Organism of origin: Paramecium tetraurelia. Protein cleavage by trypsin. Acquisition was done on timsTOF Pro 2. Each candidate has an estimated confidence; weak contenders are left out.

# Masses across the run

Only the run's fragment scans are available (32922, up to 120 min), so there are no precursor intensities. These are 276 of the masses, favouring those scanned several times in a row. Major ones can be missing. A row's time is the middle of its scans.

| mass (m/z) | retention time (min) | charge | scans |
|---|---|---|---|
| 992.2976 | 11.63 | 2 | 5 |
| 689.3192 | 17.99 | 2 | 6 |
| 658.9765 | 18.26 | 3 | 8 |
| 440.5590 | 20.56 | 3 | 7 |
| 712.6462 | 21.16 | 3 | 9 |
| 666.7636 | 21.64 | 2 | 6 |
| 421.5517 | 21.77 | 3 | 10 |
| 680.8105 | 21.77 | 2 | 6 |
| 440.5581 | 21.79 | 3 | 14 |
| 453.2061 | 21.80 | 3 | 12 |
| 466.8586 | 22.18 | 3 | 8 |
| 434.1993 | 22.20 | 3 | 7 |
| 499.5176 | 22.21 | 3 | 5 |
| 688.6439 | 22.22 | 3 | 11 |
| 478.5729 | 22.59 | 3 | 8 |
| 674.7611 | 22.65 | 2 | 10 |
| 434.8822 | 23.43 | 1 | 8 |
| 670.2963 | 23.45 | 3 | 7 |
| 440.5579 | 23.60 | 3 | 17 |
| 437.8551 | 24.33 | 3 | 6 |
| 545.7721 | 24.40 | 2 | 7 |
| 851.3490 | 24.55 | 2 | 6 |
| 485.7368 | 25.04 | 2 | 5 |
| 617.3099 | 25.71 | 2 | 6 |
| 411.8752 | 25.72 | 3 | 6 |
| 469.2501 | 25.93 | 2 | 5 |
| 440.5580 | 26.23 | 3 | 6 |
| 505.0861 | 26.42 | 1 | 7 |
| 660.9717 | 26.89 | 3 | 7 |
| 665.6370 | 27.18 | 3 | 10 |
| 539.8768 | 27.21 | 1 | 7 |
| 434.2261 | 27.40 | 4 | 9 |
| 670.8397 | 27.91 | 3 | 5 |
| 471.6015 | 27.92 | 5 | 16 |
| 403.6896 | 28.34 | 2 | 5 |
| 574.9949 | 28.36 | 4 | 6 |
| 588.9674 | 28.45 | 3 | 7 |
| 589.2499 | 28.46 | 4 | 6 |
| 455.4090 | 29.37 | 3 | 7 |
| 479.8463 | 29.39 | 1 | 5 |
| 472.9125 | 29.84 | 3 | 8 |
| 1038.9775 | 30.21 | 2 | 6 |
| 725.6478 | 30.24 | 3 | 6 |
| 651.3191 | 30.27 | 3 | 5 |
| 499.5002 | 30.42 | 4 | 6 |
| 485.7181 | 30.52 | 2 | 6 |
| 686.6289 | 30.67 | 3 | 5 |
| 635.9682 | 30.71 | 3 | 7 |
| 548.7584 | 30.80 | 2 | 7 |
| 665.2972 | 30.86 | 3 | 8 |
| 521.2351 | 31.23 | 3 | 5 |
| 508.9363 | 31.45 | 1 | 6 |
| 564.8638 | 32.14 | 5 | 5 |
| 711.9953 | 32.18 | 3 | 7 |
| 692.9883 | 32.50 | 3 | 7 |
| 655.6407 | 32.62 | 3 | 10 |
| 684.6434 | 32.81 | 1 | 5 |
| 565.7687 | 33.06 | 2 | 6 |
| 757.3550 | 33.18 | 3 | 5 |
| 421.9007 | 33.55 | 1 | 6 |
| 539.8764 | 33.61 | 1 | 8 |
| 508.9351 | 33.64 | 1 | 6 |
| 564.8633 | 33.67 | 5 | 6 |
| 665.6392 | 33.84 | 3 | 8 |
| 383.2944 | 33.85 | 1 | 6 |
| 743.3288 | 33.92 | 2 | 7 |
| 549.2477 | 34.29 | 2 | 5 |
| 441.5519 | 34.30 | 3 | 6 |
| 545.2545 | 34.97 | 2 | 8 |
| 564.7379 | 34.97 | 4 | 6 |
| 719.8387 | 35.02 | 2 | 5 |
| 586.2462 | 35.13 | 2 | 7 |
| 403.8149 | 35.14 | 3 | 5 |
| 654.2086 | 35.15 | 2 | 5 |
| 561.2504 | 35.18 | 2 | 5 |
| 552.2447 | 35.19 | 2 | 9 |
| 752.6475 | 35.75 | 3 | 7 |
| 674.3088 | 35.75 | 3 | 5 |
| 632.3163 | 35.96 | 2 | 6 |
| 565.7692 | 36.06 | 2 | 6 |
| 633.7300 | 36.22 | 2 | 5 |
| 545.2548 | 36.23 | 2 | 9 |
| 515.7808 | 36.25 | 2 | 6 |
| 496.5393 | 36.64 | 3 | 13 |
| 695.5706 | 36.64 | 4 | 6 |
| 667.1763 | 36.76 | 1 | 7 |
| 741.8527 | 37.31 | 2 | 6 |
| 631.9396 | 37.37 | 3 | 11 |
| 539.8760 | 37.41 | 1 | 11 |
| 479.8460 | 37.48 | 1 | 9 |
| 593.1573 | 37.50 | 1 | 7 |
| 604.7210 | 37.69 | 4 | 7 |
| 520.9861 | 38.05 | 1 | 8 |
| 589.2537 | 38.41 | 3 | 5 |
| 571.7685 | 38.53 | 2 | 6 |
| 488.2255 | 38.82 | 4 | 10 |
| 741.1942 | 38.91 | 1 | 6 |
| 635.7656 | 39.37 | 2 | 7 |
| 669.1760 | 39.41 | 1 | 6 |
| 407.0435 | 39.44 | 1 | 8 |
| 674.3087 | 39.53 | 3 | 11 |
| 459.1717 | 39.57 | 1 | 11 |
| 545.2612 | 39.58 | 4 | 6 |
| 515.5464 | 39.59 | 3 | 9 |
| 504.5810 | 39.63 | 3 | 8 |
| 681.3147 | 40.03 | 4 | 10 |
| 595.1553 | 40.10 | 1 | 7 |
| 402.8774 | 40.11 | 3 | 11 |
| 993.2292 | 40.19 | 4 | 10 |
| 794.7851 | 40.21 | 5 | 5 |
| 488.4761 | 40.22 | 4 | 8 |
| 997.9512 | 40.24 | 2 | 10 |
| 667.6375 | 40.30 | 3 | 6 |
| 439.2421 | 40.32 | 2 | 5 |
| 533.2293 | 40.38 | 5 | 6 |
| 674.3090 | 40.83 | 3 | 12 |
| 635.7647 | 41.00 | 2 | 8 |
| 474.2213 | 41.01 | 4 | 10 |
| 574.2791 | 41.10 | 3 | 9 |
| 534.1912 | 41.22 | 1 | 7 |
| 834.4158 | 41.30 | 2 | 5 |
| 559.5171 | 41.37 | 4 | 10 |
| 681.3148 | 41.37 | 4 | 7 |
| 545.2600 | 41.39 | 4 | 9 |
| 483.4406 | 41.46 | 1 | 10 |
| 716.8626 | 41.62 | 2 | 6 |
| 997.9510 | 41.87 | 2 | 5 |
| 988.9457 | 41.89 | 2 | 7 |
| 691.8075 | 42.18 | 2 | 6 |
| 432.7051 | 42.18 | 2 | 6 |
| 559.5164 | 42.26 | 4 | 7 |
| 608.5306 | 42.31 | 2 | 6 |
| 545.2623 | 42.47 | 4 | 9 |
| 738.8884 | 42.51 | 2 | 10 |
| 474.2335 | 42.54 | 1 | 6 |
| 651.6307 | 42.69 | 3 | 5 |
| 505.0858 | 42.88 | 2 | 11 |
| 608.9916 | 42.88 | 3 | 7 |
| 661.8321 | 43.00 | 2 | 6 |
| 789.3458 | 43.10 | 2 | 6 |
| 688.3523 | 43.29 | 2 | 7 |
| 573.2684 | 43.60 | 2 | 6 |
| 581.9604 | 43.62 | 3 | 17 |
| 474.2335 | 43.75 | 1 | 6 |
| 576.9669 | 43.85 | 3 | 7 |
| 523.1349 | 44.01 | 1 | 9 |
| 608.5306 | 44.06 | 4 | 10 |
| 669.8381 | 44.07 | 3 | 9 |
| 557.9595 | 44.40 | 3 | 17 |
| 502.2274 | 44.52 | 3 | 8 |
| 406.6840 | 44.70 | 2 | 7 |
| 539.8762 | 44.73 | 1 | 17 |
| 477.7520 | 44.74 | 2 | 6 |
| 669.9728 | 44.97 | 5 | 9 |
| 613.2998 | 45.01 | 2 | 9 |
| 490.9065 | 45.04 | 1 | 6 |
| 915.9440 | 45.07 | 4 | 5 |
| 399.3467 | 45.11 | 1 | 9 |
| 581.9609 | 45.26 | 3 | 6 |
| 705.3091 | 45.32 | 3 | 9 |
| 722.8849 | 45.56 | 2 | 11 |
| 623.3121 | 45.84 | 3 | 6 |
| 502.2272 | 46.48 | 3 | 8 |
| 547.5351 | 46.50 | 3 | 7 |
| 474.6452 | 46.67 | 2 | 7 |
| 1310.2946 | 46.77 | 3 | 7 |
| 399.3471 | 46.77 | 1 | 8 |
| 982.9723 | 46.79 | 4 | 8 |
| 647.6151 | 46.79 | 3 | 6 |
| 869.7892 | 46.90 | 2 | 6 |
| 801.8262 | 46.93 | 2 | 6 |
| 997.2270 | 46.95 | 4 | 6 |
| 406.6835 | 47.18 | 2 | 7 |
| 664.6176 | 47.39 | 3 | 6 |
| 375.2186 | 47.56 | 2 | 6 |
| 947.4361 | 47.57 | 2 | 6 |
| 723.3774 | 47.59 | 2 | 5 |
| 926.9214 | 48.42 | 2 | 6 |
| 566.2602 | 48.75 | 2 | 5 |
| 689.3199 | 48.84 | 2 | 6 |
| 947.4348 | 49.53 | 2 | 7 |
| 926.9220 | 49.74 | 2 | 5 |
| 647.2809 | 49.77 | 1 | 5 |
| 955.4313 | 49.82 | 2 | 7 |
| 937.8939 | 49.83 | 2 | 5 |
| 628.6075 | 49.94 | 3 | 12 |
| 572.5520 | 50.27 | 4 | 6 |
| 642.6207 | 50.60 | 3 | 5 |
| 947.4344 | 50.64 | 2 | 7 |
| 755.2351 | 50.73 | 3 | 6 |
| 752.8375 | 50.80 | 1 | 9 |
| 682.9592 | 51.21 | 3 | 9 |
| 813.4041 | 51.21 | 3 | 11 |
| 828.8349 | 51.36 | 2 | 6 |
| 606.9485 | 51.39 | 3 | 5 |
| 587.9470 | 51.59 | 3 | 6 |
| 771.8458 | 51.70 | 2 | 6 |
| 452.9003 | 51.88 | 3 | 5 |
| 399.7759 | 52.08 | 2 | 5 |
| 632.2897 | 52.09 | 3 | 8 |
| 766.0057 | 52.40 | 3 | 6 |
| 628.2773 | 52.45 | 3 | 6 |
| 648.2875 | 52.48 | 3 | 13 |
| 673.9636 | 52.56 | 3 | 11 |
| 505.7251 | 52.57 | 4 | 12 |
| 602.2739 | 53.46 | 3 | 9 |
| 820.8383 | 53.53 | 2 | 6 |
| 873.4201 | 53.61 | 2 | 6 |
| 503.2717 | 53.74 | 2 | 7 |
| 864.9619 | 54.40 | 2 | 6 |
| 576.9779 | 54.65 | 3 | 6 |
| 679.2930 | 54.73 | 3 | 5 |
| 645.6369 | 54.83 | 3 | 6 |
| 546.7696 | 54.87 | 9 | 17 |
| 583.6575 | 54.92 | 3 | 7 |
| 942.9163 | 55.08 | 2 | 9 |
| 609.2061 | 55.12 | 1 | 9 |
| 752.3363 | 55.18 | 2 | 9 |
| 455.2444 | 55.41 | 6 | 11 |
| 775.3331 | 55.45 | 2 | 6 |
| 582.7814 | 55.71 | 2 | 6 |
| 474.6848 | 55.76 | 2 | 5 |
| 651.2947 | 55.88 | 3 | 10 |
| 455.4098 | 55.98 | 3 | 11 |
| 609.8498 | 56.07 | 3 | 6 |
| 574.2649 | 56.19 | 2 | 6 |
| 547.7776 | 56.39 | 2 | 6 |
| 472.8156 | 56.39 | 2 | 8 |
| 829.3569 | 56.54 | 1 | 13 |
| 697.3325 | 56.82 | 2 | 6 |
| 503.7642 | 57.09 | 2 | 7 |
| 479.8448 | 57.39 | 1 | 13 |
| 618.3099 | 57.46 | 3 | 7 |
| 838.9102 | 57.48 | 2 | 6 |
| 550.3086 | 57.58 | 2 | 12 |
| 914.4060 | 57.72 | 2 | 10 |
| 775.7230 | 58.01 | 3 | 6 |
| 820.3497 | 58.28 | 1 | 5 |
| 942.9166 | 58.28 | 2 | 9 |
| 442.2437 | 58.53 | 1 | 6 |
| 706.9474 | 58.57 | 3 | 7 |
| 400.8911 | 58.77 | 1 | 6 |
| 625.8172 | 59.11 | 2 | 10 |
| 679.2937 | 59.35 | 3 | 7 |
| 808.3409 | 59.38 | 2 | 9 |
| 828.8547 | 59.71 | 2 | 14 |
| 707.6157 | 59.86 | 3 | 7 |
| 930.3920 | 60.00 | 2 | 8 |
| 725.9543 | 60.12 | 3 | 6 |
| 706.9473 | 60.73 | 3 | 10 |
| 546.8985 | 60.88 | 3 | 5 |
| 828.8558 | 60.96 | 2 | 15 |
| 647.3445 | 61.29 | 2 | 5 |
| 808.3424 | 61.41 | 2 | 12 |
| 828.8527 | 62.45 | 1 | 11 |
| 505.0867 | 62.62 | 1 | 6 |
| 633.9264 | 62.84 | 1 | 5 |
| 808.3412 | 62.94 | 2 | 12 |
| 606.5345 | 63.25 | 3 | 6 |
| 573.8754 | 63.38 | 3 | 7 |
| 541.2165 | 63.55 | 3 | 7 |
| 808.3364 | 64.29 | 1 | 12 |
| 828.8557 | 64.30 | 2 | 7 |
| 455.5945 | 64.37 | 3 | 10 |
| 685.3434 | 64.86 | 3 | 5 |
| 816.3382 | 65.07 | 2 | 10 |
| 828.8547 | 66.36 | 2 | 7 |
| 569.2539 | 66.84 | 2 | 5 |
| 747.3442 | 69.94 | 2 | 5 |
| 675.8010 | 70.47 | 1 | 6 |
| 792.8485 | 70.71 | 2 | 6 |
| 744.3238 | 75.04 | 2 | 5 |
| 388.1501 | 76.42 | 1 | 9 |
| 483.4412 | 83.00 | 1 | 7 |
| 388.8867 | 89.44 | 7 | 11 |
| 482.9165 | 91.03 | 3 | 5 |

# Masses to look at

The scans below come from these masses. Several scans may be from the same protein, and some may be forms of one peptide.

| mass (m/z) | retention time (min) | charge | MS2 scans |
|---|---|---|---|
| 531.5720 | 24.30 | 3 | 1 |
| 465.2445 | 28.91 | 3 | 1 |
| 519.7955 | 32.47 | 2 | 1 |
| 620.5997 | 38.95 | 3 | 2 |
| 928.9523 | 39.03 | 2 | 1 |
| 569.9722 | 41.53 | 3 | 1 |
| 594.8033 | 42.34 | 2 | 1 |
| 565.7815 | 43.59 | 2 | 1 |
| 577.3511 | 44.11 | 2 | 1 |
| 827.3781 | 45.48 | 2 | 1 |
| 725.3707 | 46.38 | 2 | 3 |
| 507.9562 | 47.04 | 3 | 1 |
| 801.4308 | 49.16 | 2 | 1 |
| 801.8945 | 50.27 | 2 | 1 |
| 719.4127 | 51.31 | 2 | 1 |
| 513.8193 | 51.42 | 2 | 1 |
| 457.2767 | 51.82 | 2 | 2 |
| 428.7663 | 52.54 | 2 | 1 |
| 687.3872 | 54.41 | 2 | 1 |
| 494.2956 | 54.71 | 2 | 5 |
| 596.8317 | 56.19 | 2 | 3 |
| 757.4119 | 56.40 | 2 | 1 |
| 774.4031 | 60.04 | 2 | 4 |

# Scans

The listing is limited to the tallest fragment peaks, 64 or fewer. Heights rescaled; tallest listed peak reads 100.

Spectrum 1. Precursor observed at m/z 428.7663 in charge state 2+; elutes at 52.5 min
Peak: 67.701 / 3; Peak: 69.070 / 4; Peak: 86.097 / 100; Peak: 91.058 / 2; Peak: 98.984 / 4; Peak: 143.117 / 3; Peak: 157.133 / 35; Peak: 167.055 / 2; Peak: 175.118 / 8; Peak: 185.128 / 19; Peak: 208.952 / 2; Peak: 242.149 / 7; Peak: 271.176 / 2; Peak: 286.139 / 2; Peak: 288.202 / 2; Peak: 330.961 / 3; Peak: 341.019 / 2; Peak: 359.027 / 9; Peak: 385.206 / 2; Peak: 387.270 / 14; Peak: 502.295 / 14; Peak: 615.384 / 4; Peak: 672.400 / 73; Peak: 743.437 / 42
Assigned peaks: 86.097 = imm. L/I, 157.133 = a2, 175.118 = y1, 185.128 = b2, 242.149 = b3, 271.176 = y2-NH3, 286.139 = int GLD, 288.202 = y2, 385.206 = int GLDV, 387.270 = y3, 502.295 = y4, 615.384 = y5, 672.400 = y6, 743.437 = y7
Match: IAGLDVLR
ID confidence: confident
Alternatives: n/a

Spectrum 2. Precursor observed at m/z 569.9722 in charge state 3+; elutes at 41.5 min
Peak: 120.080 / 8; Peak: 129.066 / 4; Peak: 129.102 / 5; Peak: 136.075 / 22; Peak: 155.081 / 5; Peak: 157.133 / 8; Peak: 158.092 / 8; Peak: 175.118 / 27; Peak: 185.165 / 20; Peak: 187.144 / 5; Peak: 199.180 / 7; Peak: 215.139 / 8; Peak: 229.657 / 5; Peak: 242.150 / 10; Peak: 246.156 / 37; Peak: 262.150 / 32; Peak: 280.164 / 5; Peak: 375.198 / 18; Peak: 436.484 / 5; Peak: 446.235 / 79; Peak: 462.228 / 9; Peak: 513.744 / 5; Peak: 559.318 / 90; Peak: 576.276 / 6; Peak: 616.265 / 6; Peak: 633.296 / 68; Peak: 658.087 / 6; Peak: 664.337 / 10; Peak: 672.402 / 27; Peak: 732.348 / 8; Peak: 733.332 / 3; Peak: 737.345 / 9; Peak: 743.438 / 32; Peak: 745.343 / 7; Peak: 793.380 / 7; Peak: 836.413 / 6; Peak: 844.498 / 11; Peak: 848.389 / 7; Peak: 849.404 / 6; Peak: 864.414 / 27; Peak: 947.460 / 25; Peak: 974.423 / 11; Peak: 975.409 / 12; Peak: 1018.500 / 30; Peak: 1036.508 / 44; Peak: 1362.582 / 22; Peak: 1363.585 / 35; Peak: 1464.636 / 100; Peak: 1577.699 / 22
Assigned peaks: 158.092 = y1-NH3, 175.118 = y1, 185.165 = a2, 246.156 = y2, 280.164 = y5 2+, 375.198 = y3, 446.235 = y4, 559.318 = y5, 664.337 = b5, 672.402 = y6, 743.438 = y7, 793.380 = b6, 844.498 = y8, 864.414 = b7, 947.460 = b8-H2O, 1018.500 = b9-H2O, 1036.508 = b9
Match: VLEH[Carbamidomethyl]QEATAIIAEAR
ID confidence: doubtful
Alternatives: VLE[Carbamidomethyl]HQEATAIIAEAR [doubtful]; [Carbamidomethyl]-VLEHQEATAIIAEAR [doubtful]
Positional isomers that this scan does not fully resolve.

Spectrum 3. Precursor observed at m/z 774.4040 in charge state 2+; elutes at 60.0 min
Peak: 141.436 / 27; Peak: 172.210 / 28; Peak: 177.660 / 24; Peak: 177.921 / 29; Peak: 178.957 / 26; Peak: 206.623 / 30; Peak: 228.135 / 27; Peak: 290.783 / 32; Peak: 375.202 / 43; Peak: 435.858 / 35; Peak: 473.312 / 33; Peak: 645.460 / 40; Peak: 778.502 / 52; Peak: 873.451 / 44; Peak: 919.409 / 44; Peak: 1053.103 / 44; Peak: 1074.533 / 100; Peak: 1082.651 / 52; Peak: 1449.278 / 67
Assigned peaks: 228.135 = b2, 375.202 = b3, 873.451 = y8, 1074.533 = y10
Match: NIFVNSIC[Carbamidomethyl]PVAASR
ID confidence: fairly confident
Alternatives: n/a

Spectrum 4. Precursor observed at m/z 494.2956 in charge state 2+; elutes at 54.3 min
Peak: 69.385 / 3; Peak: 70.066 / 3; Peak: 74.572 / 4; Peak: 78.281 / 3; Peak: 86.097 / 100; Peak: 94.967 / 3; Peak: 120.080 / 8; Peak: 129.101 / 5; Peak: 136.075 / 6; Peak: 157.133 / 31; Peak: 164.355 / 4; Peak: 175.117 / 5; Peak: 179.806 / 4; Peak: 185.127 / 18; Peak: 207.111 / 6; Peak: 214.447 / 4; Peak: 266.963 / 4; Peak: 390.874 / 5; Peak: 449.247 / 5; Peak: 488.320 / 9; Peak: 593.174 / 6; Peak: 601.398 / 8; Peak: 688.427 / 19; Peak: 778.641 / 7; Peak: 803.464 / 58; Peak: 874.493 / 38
Assigned peaks: 86.097 = imm. L/I, 157.133 = a2, 175.117 = y1, 185.127 = b2, 488.320 = y4, 601.398 = y5, 688.427 = y6, 803.464 = y7, 874.493 = y8
Match: IADSLSLLR
ID confidence: confident
Alternatives: n/a

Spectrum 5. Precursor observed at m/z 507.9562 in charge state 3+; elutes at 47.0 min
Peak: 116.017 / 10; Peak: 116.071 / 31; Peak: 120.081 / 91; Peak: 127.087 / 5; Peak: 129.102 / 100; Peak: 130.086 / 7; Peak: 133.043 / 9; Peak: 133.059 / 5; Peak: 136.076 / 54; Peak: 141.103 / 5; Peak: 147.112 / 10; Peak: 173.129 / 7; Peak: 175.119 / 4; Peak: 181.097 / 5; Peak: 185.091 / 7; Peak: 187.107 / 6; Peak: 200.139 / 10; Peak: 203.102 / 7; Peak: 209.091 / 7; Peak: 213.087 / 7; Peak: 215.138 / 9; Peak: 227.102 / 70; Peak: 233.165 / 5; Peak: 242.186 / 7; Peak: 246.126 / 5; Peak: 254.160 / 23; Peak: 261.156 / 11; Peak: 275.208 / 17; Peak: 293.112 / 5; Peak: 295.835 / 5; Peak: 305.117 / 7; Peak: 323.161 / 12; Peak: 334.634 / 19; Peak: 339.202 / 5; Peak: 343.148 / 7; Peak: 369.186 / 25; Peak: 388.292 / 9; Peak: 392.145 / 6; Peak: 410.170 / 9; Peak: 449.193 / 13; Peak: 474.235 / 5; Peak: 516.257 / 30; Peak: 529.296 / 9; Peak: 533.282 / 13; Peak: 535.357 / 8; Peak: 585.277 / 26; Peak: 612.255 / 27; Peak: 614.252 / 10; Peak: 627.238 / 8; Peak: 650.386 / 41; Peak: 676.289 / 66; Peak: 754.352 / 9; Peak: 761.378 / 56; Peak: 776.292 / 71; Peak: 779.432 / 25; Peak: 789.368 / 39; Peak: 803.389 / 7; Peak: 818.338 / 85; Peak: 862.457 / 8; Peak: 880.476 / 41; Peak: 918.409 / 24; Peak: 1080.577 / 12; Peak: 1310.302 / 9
Assigned peaks: 120.081 = imm. F, 129.102 = y1-H2O, 130.086 = y1-NH3, 147.112 = y1, 200.139 = b2, 275.208 = y2, 388.292 = y3, 392.145 = int EDF, 529.296 = b5, 535.357 = y4, 650.386 = y5, 779.432 = y6, 862.457 = y7-H2O, 880.476 = y7
Match: AKLESLTEDFLKK
ID confidence: confident
Alternatives: n/a

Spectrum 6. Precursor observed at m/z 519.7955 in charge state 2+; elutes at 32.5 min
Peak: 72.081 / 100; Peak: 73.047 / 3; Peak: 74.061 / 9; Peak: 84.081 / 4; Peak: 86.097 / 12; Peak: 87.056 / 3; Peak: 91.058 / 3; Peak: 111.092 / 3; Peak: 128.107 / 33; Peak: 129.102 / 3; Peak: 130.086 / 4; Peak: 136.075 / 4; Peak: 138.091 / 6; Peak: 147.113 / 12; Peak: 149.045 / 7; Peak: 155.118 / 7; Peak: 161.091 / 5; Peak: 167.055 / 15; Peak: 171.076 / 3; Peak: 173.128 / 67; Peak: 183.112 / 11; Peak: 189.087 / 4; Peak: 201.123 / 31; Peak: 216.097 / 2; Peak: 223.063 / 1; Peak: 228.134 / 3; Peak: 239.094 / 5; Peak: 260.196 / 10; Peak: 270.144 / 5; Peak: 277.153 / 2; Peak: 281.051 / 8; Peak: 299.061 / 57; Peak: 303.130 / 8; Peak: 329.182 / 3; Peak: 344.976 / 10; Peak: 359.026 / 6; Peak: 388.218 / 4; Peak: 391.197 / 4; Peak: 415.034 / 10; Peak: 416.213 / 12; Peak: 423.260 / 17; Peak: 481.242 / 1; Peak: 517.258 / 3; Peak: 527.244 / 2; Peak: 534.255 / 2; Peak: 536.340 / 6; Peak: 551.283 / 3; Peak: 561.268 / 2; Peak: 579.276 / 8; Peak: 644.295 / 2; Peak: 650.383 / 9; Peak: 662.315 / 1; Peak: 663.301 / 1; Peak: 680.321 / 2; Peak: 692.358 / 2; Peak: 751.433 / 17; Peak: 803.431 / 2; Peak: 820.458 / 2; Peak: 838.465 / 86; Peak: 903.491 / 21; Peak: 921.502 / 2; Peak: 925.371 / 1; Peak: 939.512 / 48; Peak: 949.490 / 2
Assigned peaks: 72.081 = imm. V, 74.061 = imm. T, 84.081 = imm. K-NH3, 86.097 = imm. L/I, 87.056 = imm. N, 129.102 = y1-H2O, 130.086 = y1-NH3, 136.075 = imm. Y, 147.113 = y1, 161.091 = int TS-CO, 171.076 = int TS-H2O, 173.128 = a2, 183.112 = b2-H2O, 189.087 = int TS, 201.123 = b2, 216.097 = int TN, 228.134 = int NL, 260.196 = y2, 270.144 = b3-H2O, 277.153 = int LY, 303.130 = int STN, 329.182 = int TNL, 391.197 = int NLY, 416.213 = int STNL, 423.260 = y3, 536.340 = y4, 650.383 = y5, 751.433 = y6, 820.458 = y7-H2O, 838.465 = y7, 921.502 = y8-H2O, 939.512 = y8
Match: VTSTNLYLK
ID confidence: confident
Alternatives: n/a

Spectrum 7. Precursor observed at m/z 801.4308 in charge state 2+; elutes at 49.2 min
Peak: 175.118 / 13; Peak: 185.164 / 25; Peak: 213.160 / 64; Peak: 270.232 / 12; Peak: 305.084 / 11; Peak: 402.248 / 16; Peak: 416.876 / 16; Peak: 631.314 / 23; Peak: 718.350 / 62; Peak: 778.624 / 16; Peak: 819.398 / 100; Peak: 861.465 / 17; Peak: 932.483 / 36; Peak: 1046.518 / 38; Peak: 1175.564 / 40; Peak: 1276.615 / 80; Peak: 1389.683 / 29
Assigned peaks: 175.118 = y1, 185.164 = a2, 213.160 = b2, 402.248 = y3, 631.314 = y5, 718.350 = y6, 819.398 = y7, 932.483 = y8, 1046.518 = y9, 1175.564 = y10, 1276.615 = y11, 1389.683 = y12
Match: VLLTENLTSNDVQR
ID confidence: confident
Alternatives: n/a

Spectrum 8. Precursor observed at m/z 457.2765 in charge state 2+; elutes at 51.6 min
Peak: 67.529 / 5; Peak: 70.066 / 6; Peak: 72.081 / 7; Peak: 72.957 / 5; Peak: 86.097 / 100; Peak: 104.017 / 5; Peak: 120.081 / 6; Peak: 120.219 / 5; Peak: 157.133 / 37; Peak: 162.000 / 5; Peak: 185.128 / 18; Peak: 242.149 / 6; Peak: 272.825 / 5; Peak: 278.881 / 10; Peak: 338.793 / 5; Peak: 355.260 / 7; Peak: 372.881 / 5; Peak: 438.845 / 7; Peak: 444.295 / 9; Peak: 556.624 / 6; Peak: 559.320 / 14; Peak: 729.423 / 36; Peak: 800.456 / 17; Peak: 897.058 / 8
Assigned peaks: 72.081 = imm. V, 86.097 = imm. L/I, 157.133 = a2, 185.128 = b2, 242.149 = b3, 559.320 = y4, 729.423 = y6, 800.456 = y7
Match: IAGLD[Carbamidomethyl]VLR
ID confidence: tentative
Alternatives: n/a

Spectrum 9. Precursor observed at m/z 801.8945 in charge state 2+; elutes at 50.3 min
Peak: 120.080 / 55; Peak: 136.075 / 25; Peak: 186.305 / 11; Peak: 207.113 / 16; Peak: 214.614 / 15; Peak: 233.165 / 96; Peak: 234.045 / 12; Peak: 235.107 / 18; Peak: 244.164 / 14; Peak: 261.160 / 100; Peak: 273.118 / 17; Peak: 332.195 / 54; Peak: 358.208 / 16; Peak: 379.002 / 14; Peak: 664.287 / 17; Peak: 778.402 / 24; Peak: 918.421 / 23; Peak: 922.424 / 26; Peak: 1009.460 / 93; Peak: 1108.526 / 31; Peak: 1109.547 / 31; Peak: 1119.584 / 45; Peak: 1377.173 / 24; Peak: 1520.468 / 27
Assigned peaks: 120.080 = imm. F, 136.075 = imm. Y, 207.113 = int AY-CO, 233.165 = a2, 235.107 = int AY, 244.164 = y2, 261.160 = b2, 273.118 = int ASN, 332.195 = b3, 358.208 = y3, 922.424 = y8, 1009.460 = y9, 1108.526 = y10
Match: FLAYVSNYEASNPK
ID confidence: confident
Alternatives: n/a

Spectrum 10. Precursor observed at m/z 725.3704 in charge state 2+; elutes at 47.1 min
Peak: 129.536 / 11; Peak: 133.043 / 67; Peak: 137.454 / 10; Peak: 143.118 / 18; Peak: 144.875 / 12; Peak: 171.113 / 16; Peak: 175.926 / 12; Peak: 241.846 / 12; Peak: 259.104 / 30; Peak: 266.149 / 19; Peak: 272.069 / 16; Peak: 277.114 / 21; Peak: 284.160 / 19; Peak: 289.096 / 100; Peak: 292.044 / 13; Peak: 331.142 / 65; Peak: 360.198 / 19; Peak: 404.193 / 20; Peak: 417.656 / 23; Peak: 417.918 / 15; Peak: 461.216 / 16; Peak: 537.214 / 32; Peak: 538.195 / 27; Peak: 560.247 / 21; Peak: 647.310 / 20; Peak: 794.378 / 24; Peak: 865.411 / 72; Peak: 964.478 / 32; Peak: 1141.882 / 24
Assigned peaks: 266.149 = int PSV-H2O, 284.160 = int PSV, 360.198 = y3, 647.310 = y6, 794.378 = y7, 865.411 = y8, 964.478 = y9
Match: TTPSVVAFTADGQR
ID confidence: fairly confident
Alternatives: n/a

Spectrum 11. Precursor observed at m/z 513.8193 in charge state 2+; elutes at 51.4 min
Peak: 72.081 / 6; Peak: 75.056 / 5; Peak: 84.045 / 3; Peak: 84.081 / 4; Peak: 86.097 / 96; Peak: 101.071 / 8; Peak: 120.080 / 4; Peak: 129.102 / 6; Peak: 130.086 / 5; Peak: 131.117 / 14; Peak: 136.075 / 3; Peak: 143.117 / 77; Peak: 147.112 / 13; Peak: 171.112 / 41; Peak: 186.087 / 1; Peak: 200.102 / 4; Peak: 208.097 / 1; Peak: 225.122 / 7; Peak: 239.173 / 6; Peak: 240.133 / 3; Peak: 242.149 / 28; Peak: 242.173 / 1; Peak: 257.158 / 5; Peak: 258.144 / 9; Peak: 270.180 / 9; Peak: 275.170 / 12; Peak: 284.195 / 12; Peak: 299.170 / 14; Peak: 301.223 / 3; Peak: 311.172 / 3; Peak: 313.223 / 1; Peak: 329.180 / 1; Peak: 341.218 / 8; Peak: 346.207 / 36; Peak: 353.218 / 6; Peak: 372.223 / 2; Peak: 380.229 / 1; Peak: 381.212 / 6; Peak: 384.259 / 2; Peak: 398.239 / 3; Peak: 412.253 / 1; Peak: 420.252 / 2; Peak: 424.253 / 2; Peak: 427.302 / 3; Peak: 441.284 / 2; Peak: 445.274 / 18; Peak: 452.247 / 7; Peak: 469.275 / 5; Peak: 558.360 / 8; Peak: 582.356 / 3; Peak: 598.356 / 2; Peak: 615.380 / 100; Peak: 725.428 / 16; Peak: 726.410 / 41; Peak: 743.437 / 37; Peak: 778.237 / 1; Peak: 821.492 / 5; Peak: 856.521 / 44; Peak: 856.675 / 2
Assigned peaks: 72.081 = imm. V, 84.045 = imm. Q-NH3, 84.081 = imm. K-NH3, 86.097 = imm. L/I, 101.071 = imm. Q, 129.102 = y1-H2O, 130.086 = y1-NH3, 143.117 = a2, 147.112 = y1, 171.112 = b2, 186.087 = int QG, 200.102 = int AQ, 242.149 = int LQ, 257.158 = y2-H2O, 258.144 = y2-NH3, 270.180 = int GLV, 275.170 = y2, 284.195 = b3, 299.170 = int LQG, 329.180 = y3-NH3, 341.218 = int GLVA, 346.207 = y3, 372.223 = y7 2+, 384.259 = a4, 398.239 = int QGLV, 412.253 = b4, 420.252 = y8-NH3 2+, 445.274 = y4, 452.247 = b5-NH3, 469.275 = b5, 558.360 = y5, 582.356 = b6, 598.356 = y6-NH3, 615.380 = y6, 726.410 = y7-NH3, 743.437 = y7, 856.521 = y8
Match: GILQGLVAQK
ID confidence: confident
Alternatives: n/a

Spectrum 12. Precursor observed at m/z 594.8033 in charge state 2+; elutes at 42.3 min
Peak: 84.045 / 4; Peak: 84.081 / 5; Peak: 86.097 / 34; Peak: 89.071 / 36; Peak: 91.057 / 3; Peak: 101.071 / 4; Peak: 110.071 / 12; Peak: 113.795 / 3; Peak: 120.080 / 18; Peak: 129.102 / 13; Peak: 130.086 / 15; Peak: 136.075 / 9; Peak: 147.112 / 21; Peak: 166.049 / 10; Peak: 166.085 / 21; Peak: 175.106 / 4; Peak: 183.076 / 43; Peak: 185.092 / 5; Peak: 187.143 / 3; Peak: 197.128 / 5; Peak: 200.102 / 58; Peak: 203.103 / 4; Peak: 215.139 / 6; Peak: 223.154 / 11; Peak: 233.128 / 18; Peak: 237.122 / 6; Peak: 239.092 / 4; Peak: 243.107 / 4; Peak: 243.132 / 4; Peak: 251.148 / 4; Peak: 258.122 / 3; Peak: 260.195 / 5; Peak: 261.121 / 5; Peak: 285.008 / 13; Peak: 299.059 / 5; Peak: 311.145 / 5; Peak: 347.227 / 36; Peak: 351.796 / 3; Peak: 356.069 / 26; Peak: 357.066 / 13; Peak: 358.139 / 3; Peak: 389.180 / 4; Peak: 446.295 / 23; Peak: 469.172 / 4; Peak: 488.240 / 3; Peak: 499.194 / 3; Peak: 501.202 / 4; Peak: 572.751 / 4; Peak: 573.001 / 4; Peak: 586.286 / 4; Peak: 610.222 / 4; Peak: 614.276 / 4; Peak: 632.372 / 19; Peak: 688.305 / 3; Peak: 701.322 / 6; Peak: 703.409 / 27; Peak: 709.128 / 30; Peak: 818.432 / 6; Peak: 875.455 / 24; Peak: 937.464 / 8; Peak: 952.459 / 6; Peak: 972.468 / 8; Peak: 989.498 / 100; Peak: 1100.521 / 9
Assigned peaks: 84.045 = imm. Q-NH3, 84.081 = imm. K-NH3, 86.097 = imm. L/I, 101.071 = imm. Q, 129.102 = y1-H2O, 130.086 = y1-NH3, 147.112 = y1, 183.076 = b2-NH3, 200.102 = b2, 243.107 = int QN, 258.122 = int AW, 260.195 = y2, 347.227 = y3, 446.295 = y4, 586.286 = p-NH3 2+, 632.372 = y5, 703.409 = y6, 818.432 = y7, 875.455 = y8, 972.468 = y9-NH3, 989.498 = y9, 1100.521 = y10-NH3
Match: AQNGDAWVSLK
ID confidence: confident
Alternatives: n/a

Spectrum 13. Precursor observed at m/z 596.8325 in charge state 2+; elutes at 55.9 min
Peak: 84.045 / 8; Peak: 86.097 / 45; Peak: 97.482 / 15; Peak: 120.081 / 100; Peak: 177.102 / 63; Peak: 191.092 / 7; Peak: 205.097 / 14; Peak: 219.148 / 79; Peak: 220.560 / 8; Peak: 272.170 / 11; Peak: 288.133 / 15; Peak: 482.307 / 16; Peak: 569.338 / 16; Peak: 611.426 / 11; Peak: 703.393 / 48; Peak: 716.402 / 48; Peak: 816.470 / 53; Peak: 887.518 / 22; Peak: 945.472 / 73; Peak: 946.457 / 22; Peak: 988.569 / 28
Assigned peaks: 84.045 = imm. E-H2O, 86.097 = imm. L/I, 120.081 = imm. F, 177.102 = a2, 205.097 = b2, 288.133 = b3-H2O, 703.393 = y6, 816.470 = y7, 887.518 = y8, 988.569 = y9
Match: GFTALNTLVEK
ID confidence: fairly confident
Alternatives: n/a

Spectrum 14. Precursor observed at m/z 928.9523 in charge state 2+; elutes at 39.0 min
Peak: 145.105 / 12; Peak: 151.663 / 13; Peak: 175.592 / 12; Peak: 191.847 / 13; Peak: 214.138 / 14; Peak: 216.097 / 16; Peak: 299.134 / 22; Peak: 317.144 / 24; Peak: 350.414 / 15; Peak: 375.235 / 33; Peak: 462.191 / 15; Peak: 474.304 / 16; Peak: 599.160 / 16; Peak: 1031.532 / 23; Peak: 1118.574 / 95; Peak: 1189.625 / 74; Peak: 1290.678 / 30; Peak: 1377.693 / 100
Assigned peaks: 216.097 = b2, 299.134 = b3-H2O, 317.144 = b3, 375.235 = y3, 462.191 = b4-H2O, 474.304 = y4, 1031.532 = y9, 1118.574 = y10, 1189.625 = y11, 1290.678 = y12, 1377.693 = y13
Match: SQTYSTASDNQTVVSIR
ID confidence: confident
Alternatives: n/a

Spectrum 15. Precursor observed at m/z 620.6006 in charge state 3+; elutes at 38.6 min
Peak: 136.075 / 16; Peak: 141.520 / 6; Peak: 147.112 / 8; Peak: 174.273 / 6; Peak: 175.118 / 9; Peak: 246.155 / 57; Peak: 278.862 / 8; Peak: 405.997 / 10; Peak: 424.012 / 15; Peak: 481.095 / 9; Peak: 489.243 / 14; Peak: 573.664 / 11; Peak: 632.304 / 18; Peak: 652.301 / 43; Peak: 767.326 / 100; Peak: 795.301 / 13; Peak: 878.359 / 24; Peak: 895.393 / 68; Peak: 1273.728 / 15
Assigned peaks: 136.075 = imm. Y, 175.118 = y1, 246.155 = y2, 489.243 = y4, 652.301 = y5, 767.326 = y6, 795.301 = b6, 878.359 = y7-NH3, 895.393 = y7
Match: FTQC[Carbamidomethyl]EEAVQDYQDAR
ID confidence: confident
Alternatives: n/a

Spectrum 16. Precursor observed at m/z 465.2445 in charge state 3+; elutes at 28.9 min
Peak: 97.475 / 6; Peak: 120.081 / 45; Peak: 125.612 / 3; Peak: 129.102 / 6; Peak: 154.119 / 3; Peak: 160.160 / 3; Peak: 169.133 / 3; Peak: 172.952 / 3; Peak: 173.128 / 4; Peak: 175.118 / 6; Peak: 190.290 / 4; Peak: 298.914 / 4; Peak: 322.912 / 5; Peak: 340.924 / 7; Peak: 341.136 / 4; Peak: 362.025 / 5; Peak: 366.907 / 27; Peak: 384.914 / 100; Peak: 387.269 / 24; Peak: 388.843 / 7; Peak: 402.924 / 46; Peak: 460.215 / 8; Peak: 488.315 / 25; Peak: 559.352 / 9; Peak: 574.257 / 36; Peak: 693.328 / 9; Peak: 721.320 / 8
Assigned peaks: 120.081 = imm. F, 175.118 = y1, 387.269 = y3, 460.215 = b4, 488.315 = y4, 559.352 = y5, 574.257 = b5, 693.328 = a6, 721.320 = b6
Match: RTDSNFNATVLR
ID confidence: confident
Alternatives: n/a

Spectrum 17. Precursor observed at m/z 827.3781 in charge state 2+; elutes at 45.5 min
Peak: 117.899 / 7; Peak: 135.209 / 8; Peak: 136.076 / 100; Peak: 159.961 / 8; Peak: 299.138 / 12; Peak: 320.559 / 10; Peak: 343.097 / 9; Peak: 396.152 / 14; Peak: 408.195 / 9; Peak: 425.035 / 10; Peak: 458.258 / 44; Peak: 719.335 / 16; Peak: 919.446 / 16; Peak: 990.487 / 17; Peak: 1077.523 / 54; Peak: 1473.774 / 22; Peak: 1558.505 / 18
Assigned peaks: 136.076 = imm. Y, 396.152 = b3-H2O, 458.258 = y4, 719.335 = y6, 919.446 = y8, 990.487 = y9, 1077.523 = y10
Match: YSYYSATVTC[Carbamidomethyl]PDVK
ID confidence: fairly confident
Alternatives: n/a

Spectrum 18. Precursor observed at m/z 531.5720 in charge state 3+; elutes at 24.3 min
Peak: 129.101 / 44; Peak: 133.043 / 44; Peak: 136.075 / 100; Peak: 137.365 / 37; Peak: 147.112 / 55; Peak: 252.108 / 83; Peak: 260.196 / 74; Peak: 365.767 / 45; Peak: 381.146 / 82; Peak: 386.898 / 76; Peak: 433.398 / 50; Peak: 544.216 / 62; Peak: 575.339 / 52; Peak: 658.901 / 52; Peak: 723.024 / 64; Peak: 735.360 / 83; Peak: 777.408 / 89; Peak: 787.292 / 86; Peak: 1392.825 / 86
Assigned peaks: 129.101 = y1-H2O, 133.043 = imm. C(cam), 136.075 = imm. Y, 147.112 = y1, 252.108 = b2, 260.196 = y2, 381.146 = b3, 544.216 = b4, 575.339 = y5, 735.360 = y6, 787.292 = b6
Match: NHEYQDAC[Carbamidomethyl]TVDIK
ID confidence: confident
Alternatives: n/a

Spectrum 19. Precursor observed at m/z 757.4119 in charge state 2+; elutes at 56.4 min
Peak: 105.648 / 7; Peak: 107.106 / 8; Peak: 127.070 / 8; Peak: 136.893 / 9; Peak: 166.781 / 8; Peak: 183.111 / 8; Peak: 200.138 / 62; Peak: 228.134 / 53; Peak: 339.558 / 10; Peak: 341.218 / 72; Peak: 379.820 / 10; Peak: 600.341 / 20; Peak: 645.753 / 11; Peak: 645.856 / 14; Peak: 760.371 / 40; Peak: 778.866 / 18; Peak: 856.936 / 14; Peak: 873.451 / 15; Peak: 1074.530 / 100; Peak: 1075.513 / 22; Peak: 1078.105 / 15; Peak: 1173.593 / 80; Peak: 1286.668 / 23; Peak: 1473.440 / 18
Assigned peaks: 200.138 = a2, 228.134 = b2, 341.218 = b3, 600.341 = y6, 760.371 = y7, 873.451 = y8, 1074.530 = y10, 1173.593 = y11, 1286.668 = y12
Match: NILVNSIC[Carbamidomethyl]PVAASR
ID confidence: fairly confident
Alternatives: n/a

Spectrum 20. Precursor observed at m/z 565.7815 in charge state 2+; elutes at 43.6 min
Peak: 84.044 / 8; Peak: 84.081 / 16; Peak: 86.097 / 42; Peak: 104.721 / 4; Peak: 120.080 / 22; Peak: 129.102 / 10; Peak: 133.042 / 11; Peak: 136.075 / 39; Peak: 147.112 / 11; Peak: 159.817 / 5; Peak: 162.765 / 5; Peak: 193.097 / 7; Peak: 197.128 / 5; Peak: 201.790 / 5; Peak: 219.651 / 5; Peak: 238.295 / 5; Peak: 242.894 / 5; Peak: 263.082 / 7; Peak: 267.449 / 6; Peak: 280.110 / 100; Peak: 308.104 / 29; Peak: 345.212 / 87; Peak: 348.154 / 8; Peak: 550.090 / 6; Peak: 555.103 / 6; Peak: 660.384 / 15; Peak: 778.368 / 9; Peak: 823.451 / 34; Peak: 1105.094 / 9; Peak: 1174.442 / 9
Assigned peaks: 84.081 = imm. K-NH3, 86.097 = imm. L/I, 120.080 = imm. F, 129.102 = y1-H2O, 133.042 = a1, 136.075 = imm. Y, 147.112 = y1, 280.110 = a2, 308.104 = b2, 345.212 = y3, 660.384 = y6, 823.451 = y7
Match: C[Carbamidomethyl]FYTTLPTK
ID confidence: fairly confident
Alternatives: n/a

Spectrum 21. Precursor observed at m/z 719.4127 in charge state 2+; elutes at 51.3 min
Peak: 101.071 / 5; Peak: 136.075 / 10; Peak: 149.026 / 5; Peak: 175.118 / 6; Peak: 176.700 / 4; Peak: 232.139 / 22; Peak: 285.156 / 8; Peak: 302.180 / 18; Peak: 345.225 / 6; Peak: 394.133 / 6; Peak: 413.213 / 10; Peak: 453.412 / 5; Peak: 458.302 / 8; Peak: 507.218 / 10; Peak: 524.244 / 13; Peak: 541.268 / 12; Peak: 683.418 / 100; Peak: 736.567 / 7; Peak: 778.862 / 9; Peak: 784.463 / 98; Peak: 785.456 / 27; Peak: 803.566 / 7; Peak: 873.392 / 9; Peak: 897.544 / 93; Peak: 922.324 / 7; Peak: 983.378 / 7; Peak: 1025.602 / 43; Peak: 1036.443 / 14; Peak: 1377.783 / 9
Assigned peaks: 101.071 = imm. Q, 175.118 = y1, 232.139 = y2, 285.156 = b3, 345.225 = y3, 413.213 = b4, 458.302 = y4, 524.244 = b5-NH3, 541.268 = b5, 683.418 = y6, 784.463 = y7, 897.544 = y8, 1025.602 = y9
Match: LGNQQITPQLLGR
ID confidence: confident
Alternatives: n/a

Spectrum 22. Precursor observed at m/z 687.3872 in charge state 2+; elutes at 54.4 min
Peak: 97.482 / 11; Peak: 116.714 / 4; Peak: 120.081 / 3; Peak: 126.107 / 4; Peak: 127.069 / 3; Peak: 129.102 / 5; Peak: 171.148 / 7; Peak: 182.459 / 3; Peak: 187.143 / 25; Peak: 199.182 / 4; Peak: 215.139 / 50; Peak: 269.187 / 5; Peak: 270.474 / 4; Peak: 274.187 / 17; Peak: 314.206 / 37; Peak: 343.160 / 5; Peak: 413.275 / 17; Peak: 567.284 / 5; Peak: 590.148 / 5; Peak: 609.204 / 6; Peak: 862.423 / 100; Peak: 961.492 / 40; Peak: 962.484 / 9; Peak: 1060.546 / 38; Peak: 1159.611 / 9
Assigned peaks: 187.143 = a2, 215.139 = b2, 274.187 = y2, 314.206 = b3, 413.275 = b4, 862.423 = y8, 961.492 = y9, 1060.546 = y10
Match: TLVVVGTVTDDVR
ID confidence: fairly confident
Alternatives: n/a

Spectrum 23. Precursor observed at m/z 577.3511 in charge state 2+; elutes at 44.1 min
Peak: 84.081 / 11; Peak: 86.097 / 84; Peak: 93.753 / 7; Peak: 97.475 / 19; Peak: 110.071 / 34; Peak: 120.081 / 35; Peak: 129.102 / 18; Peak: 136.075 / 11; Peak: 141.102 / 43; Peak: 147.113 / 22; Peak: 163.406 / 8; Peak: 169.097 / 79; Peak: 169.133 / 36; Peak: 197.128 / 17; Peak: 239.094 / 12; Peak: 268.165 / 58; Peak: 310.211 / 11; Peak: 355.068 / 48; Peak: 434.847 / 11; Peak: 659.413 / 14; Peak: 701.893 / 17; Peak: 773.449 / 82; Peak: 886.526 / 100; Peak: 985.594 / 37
Assigned peaks: 84.081 = imm. K-NH3, 86.097 = imm. L/I, 129.102 = y1-H2O, 141.102 = a2, 147.113 = y1, 169.097 = b2, 169.133 = int PV-CO, 197.128 = int PV, 268.165 = b3, 310.211 = int PVI, 659.413 = y6, 773.449 = y7, 886.526 = y8, 985.594 = y9
Match: APVINTAQLVK
ID confidence: confident
Alternatives: n/a

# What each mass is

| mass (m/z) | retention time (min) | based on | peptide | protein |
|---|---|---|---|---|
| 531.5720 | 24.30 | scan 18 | NHEYQDAC[Carbamidomethyl]TVDIK | T2C |
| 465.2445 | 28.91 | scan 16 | RTDSNFNATVLR | Large ribosomal subunit protein uL15/eL18 domain-containing protein (A0CSP3) |
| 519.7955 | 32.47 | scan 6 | VTSTNLYLK | Large ribosomal subunit protein uL15/eL18 domain-containing protein (A0CSP3) |
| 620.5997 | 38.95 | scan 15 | FTQC[Carbamidomethyl]EEAVQDYQDAR | T2C (or a close relative) |
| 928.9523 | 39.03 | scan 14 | SQTYSTASDNQTVVSIR | Uncharacterized protein (A0EFB5) |
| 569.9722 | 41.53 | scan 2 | VLEH[Carbamidomethyl]QEATAIIAEAR (only a guess) | T2C (or a close relative), if the peptide is right |
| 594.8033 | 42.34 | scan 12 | AQNGDAWVSLK | Uncharacterized protein (A0EFB5) |
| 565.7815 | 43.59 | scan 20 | C[Carbamidomethyl]FYTTLPTK | EGF-like domain-containing protein (A0CMN6) |
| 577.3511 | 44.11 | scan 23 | APVINTAQLVK | Poly [ADP-ribose] polymerase (A0CA47) |
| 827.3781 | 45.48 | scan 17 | YSYYSATVTC[Carbamidomethyl]PDVK | EGF-like domain-containing protein (A0CMN6) |
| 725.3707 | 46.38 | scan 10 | TTPSVVAFTADGQR | Uncharacterized protein (A0EFB5) |
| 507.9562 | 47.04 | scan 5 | AKLESLTEDFLKK | Uncharacterized protein (A0EFB5) |
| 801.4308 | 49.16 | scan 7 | VLLTENLTSNDVQR | a variant or close relative of Uncharacterized protein (A0EFB5) |
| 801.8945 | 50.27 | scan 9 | FLAYVSNYEASNPK | a variant or close relative of Rab GDP dissociation inhibitor (A0DFG9) |
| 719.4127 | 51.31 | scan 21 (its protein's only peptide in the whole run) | LGNQQITPQLLGR | GSPATT00020181001 (rests on one peptide) |
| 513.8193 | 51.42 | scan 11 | GILQGLVAQK | T2C |
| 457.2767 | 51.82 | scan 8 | IAGLD[Carbamidomethyl]VLR (only a guess) | Uncharacterized protein (A0EFB5), if the peptide is right |
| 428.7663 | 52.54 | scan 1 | IAGLDVLR | Uncharacterized protein (A0EFB5) |
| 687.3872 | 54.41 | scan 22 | TLVVVGTVTDDVR | Large ribosomal subunit protein uL15/eL18 domain-containing protein (A0CSP3) |
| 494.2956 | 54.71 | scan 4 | IADSLSLLR | T2C (or a close relative) |
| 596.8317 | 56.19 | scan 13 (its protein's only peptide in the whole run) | GFTALNTLVEK | Maleylacetoacetate isomerase (A0EAL9) (rests on one peptide) |
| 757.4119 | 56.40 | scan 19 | NILVNSIC[Carbamidomethyl]PVAASR | Ketoreductase domain-containing protein (A0E2W3) |
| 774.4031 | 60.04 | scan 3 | NIFVNSIC[Carbamidomethyl]PVAASR | a variant or close relative of Ketoreductase domain-containing protein (A0E2W3) |

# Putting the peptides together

- Scans 1, 5, 7, 10, 12 and 14: 6 peptides of Uncharacterized protein (GSPATT00026329001, A0EFB5) or of its close relatives. Scan 8 may belong here too.
- Scans 3 and 19: 2 peptides of Ketoreductase domain-containing protein (GSPATT00022802001, A0E2W3) or of its close relatives.
- Scans 4, 11, 15 and 18: 4 peptides of Trichocyst matrix protein T2-C (T2C, Q27181). These scans cover residues 76-88, 117-126, 260-268 and 335-349 of its 387 residues. 2 of the peptides could also come from a close relative. Scan 2 may belong here too.
- Scans 6, 16 and 22: 3 peptides of Large ribosomal subunit protein uL15/eL18 domain-containing protein (GSPATT00010082001, A0CSP3). These scans cover residues 57-65, 77-88 and 118-130 of its 216 residues.
- Scans 17 and 20: 2 peptides of EGF-like domain-containing protein (GSPATT00008532001, A0CMN6). These scans cover residues 442-450 and 485-498 of its 537 residues.